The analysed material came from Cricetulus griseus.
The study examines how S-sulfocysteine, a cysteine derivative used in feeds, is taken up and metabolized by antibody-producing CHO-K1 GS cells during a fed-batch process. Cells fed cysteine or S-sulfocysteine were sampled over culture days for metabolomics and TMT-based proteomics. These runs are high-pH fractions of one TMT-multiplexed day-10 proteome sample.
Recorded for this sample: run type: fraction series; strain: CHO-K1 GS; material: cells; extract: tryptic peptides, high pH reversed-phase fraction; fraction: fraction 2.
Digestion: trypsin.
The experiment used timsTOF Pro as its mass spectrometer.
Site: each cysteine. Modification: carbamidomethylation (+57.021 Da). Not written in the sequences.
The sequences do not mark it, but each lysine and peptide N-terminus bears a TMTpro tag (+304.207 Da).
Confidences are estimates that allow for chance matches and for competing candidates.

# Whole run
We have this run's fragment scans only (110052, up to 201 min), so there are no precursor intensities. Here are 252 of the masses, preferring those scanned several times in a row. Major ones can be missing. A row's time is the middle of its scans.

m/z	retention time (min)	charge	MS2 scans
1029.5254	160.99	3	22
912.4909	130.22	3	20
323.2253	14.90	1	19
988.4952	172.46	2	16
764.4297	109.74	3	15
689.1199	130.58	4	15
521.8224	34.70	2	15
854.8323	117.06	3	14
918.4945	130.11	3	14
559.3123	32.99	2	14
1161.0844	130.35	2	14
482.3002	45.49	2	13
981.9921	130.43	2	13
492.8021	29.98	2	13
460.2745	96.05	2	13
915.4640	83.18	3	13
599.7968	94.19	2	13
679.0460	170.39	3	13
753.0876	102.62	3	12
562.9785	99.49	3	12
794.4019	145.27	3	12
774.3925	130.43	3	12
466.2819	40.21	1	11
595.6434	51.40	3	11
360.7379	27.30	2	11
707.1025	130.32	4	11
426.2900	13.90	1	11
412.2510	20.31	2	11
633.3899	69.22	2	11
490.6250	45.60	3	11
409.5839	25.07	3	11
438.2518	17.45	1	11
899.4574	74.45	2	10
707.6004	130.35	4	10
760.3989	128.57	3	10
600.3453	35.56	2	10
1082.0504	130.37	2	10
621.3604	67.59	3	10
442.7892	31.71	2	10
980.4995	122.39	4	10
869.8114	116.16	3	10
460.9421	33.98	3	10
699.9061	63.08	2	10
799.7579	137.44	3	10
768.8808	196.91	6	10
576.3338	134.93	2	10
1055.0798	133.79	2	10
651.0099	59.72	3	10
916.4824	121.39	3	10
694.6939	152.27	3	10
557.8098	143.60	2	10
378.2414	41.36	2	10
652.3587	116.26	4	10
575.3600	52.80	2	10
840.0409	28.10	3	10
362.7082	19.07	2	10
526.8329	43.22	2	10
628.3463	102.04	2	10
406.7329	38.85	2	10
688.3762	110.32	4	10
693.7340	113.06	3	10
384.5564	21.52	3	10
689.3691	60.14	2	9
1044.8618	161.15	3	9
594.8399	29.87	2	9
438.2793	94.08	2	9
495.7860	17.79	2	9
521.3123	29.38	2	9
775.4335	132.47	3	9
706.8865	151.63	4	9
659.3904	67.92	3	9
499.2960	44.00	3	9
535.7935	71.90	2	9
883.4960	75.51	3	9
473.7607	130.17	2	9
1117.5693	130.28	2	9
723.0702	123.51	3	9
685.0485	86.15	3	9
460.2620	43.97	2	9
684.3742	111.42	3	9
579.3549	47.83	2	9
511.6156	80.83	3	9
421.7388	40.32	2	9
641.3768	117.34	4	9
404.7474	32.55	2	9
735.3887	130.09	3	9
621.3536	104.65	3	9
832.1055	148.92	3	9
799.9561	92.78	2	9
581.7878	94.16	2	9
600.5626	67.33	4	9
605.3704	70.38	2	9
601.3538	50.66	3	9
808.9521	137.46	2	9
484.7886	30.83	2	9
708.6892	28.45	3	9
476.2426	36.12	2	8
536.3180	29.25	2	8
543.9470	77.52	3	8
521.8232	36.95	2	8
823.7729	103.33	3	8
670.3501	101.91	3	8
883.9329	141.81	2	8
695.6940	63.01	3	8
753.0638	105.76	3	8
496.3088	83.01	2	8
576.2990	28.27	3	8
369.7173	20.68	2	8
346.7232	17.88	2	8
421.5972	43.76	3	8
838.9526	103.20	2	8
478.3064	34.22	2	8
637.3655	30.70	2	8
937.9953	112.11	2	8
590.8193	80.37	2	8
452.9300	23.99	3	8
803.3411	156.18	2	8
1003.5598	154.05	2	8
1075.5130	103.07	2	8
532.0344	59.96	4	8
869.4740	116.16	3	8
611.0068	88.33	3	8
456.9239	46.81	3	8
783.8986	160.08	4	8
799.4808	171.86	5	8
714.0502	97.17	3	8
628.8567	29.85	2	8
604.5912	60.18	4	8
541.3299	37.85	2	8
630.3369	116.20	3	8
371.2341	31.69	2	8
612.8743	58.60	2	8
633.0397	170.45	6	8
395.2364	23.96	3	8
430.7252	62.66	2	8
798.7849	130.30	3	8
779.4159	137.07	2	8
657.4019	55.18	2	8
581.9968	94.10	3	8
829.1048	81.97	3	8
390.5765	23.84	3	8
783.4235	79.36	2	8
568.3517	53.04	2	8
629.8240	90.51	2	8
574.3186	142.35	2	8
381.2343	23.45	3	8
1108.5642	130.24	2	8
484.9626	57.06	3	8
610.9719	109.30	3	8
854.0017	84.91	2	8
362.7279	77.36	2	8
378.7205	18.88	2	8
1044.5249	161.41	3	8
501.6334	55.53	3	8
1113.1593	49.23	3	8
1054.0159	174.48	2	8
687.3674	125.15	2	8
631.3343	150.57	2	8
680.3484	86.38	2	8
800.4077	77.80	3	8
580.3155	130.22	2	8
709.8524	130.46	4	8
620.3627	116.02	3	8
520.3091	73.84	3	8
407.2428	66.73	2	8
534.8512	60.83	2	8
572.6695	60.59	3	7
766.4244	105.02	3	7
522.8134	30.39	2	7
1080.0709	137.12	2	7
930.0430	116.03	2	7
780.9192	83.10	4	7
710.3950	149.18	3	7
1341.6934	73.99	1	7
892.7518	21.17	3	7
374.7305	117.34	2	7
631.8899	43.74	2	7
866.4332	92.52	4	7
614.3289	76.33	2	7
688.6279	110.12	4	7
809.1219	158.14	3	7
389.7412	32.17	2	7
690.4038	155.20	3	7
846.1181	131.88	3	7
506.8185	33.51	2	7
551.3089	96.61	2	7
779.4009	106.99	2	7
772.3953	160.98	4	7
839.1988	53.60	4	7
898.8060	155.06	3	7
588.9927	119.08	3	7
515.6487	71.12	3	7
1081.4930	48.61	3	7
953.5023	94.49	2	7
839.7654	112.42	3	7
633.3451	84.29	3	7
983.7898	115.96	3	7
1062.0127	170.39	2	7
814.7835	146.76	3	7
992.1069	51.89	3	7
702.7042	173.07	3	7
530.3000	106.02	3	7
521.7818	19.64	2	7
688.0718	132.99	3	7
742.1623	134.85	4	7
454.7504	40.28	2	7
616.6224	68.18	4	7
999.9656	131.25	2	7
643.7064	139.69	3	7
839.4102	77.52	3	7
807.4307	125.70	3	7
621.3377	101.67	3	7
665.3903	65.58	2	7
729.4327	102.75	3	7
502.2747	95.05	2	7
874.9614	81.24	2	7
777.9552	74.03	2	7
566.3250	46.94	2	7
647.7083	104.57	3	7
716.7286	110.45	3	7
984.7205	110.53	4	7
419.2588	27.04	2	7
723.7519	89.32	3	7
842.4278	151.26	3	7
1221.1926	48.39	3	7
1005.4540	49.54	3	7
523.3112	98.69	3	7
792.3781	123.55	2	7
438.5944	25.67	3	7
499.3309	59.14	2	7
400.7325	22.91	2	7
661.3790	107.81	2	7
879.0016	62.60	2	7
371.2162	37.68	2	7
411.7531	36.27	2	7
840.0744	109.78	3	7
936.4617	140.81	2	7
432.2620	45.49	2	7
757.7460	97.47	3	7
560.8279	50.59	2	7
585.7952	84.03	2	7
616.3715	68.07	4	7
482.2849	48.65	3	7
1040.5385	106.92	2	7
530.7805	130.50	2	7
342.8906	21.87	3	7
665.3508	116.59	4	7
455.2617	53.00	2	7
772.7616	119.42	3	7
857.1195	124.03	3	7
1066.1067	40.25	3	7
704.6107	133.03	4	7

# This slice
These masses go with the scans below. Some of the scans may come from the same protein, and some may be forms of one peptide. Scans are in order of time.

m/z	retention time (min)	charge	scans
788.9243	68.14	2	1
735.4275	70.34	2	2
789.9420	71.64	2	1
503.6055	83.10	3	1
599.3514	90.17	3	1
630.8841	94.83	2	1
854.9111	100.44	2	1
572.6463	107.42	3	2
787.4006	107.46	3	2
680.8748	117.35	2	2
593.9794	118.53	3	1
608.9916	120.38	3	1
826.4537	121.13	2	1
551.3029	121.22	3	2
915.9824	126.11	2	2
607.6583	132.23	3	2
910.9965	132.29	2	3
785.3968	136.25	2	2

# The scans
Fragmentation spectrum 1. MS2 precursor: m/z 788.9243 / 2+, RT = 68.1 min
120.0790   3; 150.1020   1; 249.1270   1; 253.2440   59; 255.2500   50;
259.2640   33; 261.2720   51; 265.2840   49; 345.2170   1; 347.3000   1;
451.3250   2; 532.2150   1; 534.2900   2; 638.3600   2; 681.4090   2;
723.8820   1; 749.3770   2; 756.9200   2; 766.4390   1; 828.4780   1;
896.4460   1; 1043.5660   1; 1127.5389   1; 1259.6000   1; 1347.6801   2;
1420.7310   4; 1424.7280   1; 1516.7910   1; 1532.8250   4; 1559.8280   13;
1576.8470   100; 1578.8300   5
Peak annotations: [(451.3250, "y1 +K"), (681.4090, "y3 +TE"), (828.4780, "y4 +F"), (1043.5660, "y6 +NT"), (534.2900, "b2 +ND"), (749.3770, "b4 +NT"), (896.4460, "b5 +F"), (1576.8470, "precursor"), (120.0790, "Imm-F")]
Match: NDNTFTEK
Confidence in the match: 0.65

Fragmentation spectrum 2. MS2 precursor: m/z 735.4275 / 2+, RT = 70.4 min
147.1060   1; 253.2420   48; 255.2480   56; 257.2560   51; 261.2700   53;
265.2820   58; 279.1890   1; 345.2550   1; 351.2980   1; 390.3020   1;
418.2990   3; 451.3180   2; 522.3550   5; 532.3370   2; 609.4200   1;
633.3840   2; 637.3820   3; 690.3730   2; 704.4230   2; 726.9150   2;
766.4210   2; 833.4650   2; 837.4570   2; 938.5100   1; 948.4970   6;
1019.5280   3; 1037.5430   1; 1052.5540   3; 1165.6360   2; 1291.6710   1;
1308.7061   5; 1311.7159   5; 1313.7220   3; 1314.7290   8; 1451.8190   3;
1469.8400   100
Peak annotations: [(451.3180, "y1 +K"), (522.3550, "y2 +A"), (637.3820, "y3 +D"), (766.4210, "y4 +E"), (837.4570, "y5 +A"), (938.5100, "y6 +T"), (1052.5540, "y7 +N"), (418.2990, "b1 +L"), (532.3370, "b2 +N"), (633.3840, "b3 +T"), (704.4230, "b4 +A"), (833.4650, "b5 +E"), (948.4970, "b6 +D"), (1019.5280, "b7 +A"), (390.3020, "a1"), (726.9150, "precursor-NH3^2"), (1469.8400, "precursor")]
Match: LNTAEDAK
Confidence in the match: 0.90

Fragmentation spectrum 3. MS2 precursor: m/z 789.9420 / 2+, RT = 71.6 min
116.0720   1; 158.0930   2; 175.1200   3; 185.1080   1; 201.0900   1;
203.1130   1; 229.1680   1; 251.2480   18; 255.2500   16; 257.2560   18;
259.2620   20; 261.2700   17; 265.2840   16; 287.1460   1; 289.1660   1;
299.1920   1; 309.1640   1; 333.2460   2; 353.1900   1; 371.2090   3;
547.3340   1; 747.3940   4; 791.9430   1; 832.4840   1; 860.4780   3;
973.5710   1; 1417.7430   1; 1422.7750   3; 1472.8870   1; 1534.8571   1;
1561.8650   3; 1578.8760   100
Peak annotations: [(175.1200, "y1 +R"), (832.4840, "y8"), (747.3940, "b4"), (860.4780, "b5 +I"), (973.5710, "b6 +I"), (158.0930, "y1-NH3"), (1578.8760, "precursor")]
Match: QNAEIISATATR
Confidence in the match: 0.90

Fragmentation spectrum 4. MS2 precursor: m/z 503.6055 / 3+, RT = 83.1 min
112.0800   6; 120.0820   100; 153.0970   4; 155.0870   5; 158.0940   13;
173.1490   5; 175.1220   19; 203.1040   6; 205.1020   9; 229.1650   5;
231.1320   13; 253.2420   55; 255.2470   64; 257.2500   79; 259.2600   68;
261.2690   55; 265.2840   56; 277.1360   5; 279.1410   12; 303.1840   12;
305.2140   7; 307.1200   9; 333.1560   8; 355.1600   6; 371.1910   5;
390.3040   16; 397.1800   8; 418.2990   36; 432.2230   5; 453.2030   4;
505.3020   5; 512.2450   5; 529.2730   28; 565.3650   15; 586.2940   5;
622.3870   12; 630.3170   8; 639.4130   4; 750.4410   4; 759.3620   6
Peak annotations: [(175.1220, "y1 +R"), (432.2230, "y3 +EQ"), (529.2730, "y4 +P"), (630.3170, "y5 +T"), (759.3620, "y6 +E"), (418.2990, "b1 +L"), (565.3650, "b2 +F"), (622.3870, "b3 +G"), (750.4410, "b4 +Q"), (158.0940, "y1-NH3"), (512.2450, "y4-NH3"), (390.3040, "a1"), (333.1560, "int. FGQ"), (355.1600, "int. PEQ"), (120.0820, "Imm-F"), (305.2140, "intact tag")]
Match: LFGQETPEQR
Confidence in the match: 0.99

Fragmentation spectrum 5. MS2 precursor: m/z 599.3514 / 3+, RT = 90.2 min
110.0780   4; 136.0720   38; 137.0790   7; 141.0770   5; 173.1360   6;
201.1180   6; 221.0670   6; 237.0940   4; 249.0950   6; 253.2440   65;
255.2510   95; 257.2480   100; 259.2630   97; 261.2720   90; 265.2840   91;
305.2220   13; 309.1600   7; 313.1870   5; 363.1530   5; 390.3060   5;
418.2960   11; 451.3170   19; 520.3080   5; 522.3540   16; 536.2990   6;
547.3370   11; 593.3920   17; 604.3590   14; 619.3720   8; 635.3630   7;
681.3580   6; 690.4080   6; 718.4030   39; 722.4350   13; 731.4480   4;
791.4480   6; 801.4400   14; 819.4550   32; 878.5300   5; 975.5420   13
Peak annotations: [(451.3170, "y1 +K"), (522.3540, "y2 +A"), (593.3920, "y3 +A"), (722.4350, "y4 +E"), (878.5300, "y6 +GV"), (418.2960, "b1 +L"), (547.3370, "b2 +E"), (604.3590, "b3 +G"), (718.4030, "b4 +N"), (819.4550, "b5 +T"), (975.5420, "b7 +VG"), (681.3580, "y11-NH3^2"), (801.4400, "b5-H2O"), (390.3060, "a1"), (690.4080, "a4")]
Match: LEGNTVGVEAAK
Confidence in the match: 0.99

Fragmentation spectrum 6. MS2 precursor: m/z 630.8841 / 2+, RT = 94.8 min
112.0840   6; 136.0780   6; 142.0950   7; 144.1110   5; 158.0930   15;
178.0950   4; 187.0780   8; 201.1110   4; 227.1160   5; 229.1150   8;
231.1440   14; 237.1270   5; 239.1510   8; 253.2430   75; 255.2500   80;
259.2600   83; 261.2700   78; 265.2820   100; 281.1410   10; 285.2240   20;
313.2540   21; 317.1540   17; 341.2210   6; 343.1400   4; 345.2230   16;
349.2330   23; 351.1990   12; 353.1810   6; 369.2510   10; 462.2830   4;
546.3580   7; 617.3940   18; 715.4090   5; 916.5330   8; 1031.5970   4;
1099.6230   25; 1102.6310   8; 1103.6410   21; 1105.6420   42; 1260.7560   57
Peak annotations: [(345.2230, "y3 +AVR"), (715.4090, "y7"), (546.3580, "b3 +GAI"), (617.3940, "b4 +A"), (916.5330, "b7 +IAD"), (158.0930, "y1-NH3"), (1260.7560, "precursor")]
Match: GAIAIADAVR
Confidence in the match: 0.90

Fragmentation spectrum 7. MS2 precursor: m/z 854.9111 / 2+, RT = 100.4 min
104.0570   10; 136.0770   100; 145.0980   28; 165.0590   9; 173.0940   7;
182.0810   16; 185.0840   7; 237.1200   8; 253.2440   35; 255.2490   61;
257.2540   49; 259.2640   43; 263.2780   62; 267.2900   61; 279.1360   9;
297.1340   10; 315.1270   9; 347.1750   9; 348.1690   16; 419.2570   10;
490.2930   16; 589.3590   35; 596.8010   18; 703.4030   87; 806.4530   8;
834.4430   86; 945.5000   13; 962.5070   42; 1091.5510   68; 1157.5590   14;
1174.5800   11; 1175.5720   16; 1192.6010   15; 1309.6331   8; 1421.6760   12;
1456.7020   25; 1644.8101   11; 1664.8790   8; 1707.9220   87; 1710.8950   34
Peak annotations: [(182.0810, "y1 +Y"), (419.2570, "b1 +N"), (490.2930, "b2 +A"), (589.3590, "b3 +V"), (703.4030, "b4 +N"), (834.4430, "b5 +M"), (962.5070, "b6 +Q"), (1091.5510, "b7 +E"), (1192.6010, "b8 +T"), (1456.7020, "b10 +YT"), (1174.5800, "b8-H2O"), (1175.5720, "b8-NH3"), (806.4530, "a5"), (136.0770, "Imm-Y")]
Match: NAVNMQETYTAY
Confidence in the match: 0.99

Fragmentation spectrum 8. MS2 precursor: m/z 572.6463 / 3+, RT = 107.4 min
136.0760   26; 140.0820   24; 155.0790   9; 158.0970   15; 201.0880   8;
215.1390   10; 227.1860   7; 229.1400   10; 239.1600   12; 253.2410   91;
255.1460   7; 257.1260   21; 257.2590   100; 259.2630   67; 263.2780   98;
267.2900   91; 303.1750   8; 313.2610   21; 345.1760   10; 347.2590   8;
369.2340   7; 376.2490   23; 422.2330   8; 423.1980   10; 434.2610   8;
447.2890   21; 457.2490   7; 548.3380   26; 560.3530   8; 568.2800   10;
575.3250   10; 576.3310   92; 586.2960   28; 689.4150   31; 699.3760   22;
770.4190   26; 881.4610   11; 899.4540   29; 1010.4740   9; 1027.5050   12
Peak annotations: [(457.2490, "y4"), (586.2960, "y5 +E"), (699.3760, "y6 +L"), (770.4190, "y7 +A"), (899.4540, "y8 +E"), (1027.5050, "y9 +Q"), (376.2490, "b1 +A"), (447.2890, "b2 +A"), (576.3310, "b3 +E"), (689.4150, "b4 +L"), (255.1460, "y2-NH3"), (568.2800, "y5-H2O"), (881.4610, "y8-H2O"), (1010.4740, "y9-NH3"), (548.3380, "a3")]
Match: AAELQEALEQGPR
Confidence in the match: 0.99

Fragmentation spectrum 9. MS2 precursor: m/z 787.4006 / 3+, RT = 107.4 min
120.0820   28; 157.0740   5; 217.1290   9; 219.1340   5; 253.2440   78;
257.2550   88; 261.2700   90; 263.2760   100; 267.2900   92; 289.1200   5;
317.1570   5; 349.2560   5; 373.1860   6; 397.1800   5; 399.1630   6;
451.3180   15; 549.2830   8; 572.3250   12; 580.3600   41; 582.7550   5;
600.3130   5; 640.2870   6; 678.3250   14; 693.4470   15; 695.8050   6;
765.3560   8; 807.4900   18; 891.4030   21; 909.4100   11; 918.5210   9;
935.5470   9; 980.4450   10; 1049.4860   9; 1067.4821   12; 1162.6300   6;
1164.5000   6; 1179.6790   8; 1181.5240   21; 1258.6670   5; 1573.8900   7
Peak annotations: [(451.3180, "y1 +K"), (580.3600, "y2 +E"), (693.4470, "y3 +L"), (807.4900, "y4 +N"), (935.5470, "y5 +Q"), (1179.6790, "y7 +PF"), (549.2830, "b2 +DE"), (678.3250, "b3 +E"), (765.3560, "b4 +S"), (909.4100, "b6 +GS"), (980.4450, "b7 +A"), (1067.4821, "b8 +S"), (1181.5240, "b9 +N"), (918.5210, "y5-NH3"), (1162.6300, "y7-NH3"), (891.4030, "b6-H2O"), (1164.5000, "b9-NH3"), (373.1860, "int. PFQ"), (600.3130, "int. PFQNL"), (120.0820, "Imm-F")]
Match: DEESGSASNPFQNLEK
Confidence in the match: 0.99

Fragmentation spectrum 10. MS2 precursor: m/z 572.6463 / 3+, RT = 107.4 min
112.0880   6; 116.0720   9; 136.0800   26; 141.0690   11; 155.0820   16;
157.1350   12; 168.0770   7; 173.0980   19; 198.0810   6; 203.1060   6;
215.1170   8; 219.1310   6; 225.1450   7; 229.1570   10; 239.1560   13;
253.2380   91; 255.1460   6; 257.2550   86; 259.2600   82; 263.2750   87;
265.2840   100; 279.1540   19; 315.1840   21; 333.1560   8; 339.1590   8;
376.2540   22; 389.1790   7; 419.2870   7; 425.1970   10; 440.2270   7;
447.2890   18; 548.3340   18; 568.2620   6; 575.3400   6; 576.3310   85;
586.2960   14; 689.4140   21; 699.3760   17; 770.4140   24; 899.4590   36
The same precursor as scan 8 and at about the same time. The peaks in common include that scan's b1, b2, b3, b4, y5, y6, y7 and y8.
Peak annotations: [(586.2960, "y5"), (699.3760, "y6 +L"), (770.4140, "y7 +A"), (899.4590, "y8 +E"), (376.2540, "b1 +A"), (447.2890, "b2 +A"), (576.3310, "b3 +E"), (689.4140, "b4 +L"), (255.1460, "y2-NH3"), (440.2270, "y4-NH3"), (548.3340, "a3"), (112.0880, "Imm-R-NH3")]
Match: AAELQEALEQGPR
Confidence in the match: 0.99

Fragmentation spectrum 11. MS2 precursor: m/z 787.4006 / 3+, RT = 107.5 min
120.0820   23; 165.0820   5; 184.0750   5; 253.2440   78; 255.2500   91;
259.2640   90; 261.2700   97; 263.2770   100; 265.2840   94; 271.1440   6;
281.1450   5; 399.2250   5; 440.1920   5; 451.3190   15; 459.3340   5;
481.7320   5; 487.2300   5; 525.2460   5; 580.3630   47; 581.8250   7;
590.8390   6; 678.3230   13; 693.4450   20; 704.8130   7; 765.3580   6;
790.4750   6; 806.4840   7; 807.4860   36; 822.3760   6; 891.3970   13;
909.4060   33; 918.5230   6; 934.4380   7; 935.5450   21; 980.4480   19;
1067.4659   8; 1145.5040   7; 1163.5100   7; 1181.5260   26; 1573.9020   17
Same precursor as scan 9 and at about the same time. Shared peaks include scan 9's b7, b8, b9, y1, y2, y3, y4 and y5.
Peak annotations: [(451.3190, "y1 +K"), (580.3630, "y2 +E"), (693.4450, "y3 +L"), (807.4860, "y4 +N"), (935.5450, "y5 +Q"), (678.3230, "b3 +DEE"), (765.3580, "b4 +S"), (822.3760, "b5 +G"), (909.4060, "b6 +S"), (980.4480, "b7 +A"), (1067.4659, "b8 +S"), (1181.5260, "b9 +N"), (918.5230, "y5-NH3"), (581.8250, "y7-NH3^2"), (891.3970, "b6-H2O"), (1163.5100, "b9-H2O"), (487.2300, "int. NPFQ"), (120.0820, "Imm-F")]
Match: DEESGSASNPFQNLEK
Confidence in the match: 0.99

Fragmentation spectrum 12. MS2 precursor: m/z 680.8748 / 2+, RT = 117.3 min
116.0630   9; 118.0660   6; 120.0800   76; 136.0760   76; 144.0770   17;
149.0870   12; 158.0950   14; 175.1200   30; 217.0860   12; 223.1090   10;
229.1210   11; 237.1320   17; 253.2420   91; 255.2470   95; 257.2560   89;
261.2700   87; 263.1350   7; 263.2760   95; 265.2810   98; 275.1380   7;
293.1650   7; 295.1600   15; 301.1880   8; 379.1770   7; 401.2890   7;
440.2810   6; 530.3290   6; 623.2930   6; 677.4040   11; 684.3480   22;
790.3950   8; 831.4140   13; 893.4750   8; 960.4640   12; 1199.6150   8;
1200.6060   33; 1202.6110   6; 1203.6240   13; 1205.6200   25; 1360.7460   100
Peak annotations: [(175.1200, "y1 +R"), (401.2890, "y3 +LL"), (530.3290, "y4 +E"), (677.4040, "y5 +F"), (893.4750, "y7 +SE"), (684.3480, "b3 +YSE"), (831.4140, "b4 +F"), (960.4640, "b5 +E"), (158.0950, "y1-NH3"), (440.2810, "a1"), (1360.7460, "precursor"), (120.0800, "Imm-F"), (136.0760, "Imm-Y")]
Match: YSEFELLR
Confidence in the match: 0.99

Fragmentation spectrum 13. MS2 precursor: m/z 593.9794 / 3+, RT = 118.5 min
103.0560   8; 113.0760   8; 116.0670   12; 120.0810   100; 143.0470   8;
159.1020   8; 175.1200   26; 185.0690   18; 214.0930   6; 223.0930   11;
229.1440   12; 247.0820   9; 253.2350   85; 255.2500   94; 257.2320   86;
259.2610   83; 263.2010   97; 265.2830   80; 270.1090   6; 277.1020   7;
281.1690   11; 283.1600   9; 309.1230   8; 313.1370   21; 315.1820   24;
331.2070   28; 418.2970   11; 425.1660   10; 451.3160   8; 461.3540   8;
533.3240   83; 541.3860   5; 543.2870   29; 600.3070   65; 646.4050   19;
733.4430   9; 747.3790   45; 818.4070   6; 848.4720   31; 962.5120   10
Peak annotations: [(175.1200, "y1 +R"), (331.2070, "y3 +GV"), (543.2870, "y5 +PD"), (600.3070, "y6 +G"), (747.3790, "y7 +F"), (818.4070, "y8 +A"), (418.2970, "b1 +L"), (533.3240, "b2 +D"), (646.4050, "b3 +L"), (733.4430, "b4 +S"), (848.4720, "b5 +D"), (962.5120, "b6 +N"), (270.1090, "int. GPD"), (120.0810, "Imm-F")]
Match: LDLSDNAFGPDGVR
Confidence in the match: 0.99

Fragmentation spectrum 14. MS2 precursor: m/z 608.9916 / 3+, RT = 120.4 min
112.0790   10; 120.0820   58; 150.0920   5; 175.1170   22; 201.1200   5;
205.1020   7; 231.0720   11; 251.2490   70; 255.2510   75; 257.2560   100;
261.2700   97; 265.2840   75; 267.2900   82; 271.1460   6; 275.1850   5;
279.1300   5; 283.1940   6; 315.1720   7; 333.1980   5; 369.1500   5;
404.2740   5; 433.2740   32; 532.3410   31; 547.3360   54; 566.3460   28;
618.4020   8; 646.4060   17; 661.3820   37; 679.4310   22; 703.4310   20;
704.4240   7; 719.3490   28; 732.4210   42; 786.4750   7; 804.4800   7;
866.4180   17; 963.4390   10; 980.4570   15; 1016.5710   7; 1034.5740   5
Peak annotations: [(175.1170, "y1 +R"), (719.3490, "y6"), (866.4180, "y7 +F"), (980.4570, "y8 +N"), (433.2740, "b1 +Q"), (532.3410, "b2 +V"), (661.3820, "b3 +E"), (732.4210, "b4 +A"), (963.4390, "y8-NH3"), (704.4240, "a4"), (120.0820, "Imm-F")]
Match: QVEAINFGDCLVR
Confidence in the match: 0.99

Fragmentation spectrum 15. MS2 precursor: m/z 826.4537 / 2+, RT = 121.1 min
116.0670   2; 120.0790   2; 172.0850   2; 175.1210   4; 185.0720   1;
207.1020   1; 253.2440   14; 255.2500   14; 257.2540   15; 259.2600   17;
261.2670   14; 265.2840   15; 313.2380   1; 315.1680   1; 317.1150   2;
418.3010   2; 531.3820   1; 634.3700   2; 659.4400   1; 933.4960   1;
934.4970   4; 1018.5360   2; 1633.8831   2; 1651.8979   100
Peak annotations: [(175.1210, "y1 +R"), (1018.5360, "y9"), (418.3010, "b1 +I"), (634.3700, "b3 +TD"), (1651.8979, "precursor")]
Match: ITDGTMLQAIER
Confidence in the match: 0.90

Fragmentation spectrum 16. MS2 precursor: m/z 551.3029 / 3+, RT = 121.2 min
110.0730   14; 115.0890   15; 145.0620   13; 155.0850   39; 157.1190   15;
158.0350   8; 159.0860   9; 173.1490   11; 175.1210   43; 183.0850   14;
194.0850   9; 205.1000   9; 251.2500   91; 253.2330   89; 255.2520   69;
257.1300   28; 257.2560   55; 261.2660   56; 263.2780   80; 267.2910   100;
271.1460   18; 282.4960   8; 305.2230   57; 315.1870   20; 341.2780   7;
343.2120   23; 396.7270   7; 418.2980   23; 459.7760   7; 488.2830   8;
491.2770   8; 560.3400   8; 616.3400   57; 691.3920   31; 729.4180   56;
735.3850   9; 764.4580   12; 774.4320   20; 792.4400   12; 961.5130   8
Peak annotations: [(175.1210, "y1 +R"), (488.2830, "y4 +AIE"), (616.3400, "y5 +Q"), (729.4180, "y6 +L"), (961.5130, "y8 +TM"), (418.2980, "b1 +I"), (691.3920, "b4 +TDG"), (792.4400, "b5 +T"), (774.4320, "b5-H2O")]
Match: ITDGTMLQAIER
Confidence in the match: 0.99

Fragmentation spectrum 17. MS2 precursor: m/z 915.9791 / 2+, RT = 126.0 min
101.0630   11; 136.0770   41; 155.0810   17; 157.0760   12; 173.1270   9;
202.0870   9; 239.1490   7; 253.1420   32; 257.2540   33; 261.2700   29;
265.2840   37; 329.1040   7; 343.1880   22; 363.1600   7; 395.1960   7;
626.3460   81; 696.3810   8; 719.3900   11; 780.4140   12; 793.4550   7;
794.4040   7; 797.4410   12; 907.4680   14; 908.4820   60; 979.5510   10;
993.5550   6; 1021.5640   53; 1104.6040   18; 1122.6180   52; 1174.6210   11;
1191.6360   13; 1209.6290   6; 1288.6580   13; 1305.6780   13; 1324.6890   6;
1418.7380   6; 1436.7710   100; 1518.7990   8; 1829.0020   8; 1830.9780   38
Peak annotations: none made
Match: not identified

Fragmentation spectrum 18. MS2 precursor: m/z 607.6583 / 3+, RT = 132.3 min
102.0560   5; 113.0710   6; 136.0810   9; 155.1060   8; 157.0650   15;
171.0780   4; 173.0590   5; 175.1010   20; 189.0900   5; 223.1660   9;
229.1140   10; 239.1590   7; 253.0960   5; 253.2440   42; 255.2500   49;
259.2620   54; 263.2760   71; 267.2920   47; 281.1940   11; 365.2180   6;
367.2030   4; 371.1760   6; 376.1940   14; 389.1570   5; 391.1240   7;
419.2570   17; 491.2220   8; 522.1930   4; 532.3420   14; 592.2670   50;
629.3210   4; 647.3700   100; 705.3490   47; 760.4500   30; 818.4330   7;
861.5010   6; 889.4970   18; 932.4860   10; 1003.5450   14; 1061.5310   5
Peak annotations: [(376.1940, "y3 +SNR"), (491.2220, "y4 +D"), (592.2670, "y5 +T"), (705.3490, "y6 +I"), (818.4330, "y7 +L"), (932.4860, "y8 +N"), (1061.5310, "y9 +E"), (419.2570, "b1 +N"), (532.3420, "b2 +L"), (647.3700, "b3 +D"), (760.4500, "b4 +L"), (889.4970, "b5 +E"), (1003.5450, "b6 +N"), (861.5010, "a5"), (102.0560, "Imm-E")]
Match: NLDLENLITDSNR
Confidence in the match: 0.99

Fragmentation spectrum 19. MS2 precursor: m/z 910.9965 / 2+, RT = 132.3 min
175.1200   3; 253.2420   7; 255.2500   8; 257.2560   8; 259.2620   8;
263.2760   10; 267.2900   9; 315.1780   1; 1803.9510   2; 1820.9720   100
Peak annotations: [(175.1200, "y1 +R"), (1820.9720, "precursor")]
Match: NLDLENLITDSNR
Confidence in the match: 0.60

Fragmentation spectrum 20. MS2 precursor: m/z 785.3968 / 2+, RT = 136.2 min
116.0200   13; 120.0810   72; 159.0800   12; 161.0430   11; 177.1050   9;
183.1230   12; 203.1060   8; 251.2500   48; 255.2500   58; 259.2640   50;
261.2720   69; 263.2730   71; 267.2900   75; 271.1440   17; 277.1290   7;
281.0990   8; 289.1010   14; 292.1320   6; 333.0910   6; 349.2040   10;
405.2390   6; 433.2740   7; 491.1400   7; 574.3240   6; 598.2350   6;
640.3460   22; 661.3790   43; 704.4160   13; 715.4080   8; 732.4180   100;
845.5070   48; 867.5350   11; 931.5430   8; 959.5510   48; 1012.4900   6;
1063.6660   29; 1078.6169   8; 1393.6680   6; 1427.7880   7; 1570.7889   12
Against scan 14, the neutral mass is about 255.17 Da lighter. Shared peaks include that scan's b1, b3 and b4.
Peak annotations: [(292.1320, "y2 +CL"), (433.2740, "b1 +Q"), (661.3790, "b3 +VE"), (732.4180, "b4 +A"), (845.5070, "b5 +I"), (959.5510, "b6 +N"), (120.0810, "Imm-F")]
Match: QVEAINFGDCL
Confidence in the match: 0.99

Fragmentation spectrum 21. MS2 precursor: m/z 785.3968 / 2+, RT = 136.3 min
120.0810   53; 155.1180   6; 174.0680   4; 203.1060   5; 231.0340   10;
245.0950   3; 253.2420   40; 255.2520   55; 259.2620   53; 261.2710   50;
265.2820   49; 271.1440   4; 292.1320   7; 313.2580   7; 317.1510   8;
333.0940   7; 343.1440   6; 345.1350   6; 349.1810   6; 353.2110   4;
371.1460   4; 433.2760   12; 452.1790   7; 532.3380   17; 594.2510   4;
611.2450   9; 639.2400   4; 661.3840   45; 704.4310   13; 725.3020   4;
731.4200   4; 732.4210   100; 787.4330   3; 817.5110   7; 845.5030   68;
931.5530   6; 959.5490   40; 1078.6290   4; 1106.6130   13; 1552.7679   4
The same precursor as scan 20 and at about the same time. Shared peaks include that scan's b1, b3, b4, b5, b6 and y2.
Peak annotations: [(292.1320, "y2 +CL"), (611.2450, "y5 +FGD"), (433.2760, "b1 +Q"), (532.3380, "b2 +V"), (661.3840, "b3 +E"), (732.4210, "b4 +A"), (845.5030, "b5 +I"), (959.5490, "b6 +N"), (1106.6130, "b7 +F"), (817.5110, "a5"), (931.5530, "a6"), (120.0810, "Imm-F")]
Match: QVEAINFGDCL
Confidence in the match: 0.99

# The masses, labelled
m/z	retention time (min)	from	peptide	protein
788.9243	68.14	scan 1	NDNTFTEK (uncertain)	Ran GTPase-activating protein 1 (A0A8C2MHM4), if the peptide is right
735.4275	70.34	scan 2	LNTAEDAK	Ran GTPase-activating protein 1 (A0A8C2MHM4)
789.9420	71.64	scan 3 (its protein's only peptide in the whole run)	QNAEIISATATR	Ncoa7 (rests on one peptide)
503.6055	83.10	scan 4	LFGQETPEQR	Oxysterol-binding protein (G3GSN1)
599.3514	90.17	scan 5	LEGNTVGVEAAK	Ran GTPase-activating protein 1 (A0A8C2MHM4)
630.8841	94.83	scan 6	GAIAIADAVR	Ran GTPase-activating protein 1 (A0A8C2MHM4)
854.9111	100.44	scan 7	NAVNMQETYTAY	Oxysterol-binding protein (G3GSN1)
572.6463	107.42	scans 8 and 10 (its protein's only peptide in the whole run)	AAELQEALEQGPR	Voltage-gated delayed rectifier potassium channel KCNH4 (G3HLW6) (rests on one peptide)
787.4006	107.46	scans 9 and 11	DEESGSASNPFQNLEK	Coatomer subunit gamma (A0A8C2MVK5)
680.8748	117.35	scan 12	YSEFELLR	Oxysterol-binding protein (G3GSN1)
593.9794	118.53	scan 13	LDLSDNAFGPDGVR	Ran GTPase-activating protein 1 (A0A8C2MHM4)
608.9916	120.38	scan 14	QVEAINFGDCLVR	Ran GTPase-activating protein 1 (A0A8C2MHM4)
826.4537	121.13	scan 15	ITDGTMLQAIER	Coatomer subunit gamma (A0A8C2MVK5)
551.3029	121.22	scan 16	ITDGTMLQAIER	Coatomer subunit gamma (A0A8C2MVK5)
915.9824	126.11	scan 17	unknown	-
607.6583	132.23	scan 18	NLDLENLITDSNR	Coatomer subunit gamma (A0A8C2MVK5)
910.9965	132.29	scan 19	NLDLENLITDSNR (uncertain)	Coatomer subunit gamma (A0A8C2MVK5), if the peptide is right
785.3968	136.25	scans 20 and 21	QVEAINFGDCL	Ran GTPase-activating protein 1 (A0A8C2MHM4)

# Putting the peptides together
- Scans 2, 5, 6, 13, 14, 20 and 21: 6 peptides of Ran GTPase-activating protein 1 (A0A8C2MHM4). These scans cover residues 33-40, 57-68, 118-131, 266-278 and 281-290 of its 587 residues. Scan 1 may belong here too.
- Scans 4, 7 and 12: 3 peptides of Oxysterol-binding protein (I79_000648, G3GSN1). These scans cover residues 642-653, 677-684 and 889-898 of its 989 residues.
- Scans 9, 11, 15, 16 and 18: 3 peptides of Coatomer subunit gamma (A0A8C2MVK5). These scans cover residues 9-24, 131-142 and 326-338 of its 864 residues. Scan 19 may belong here too.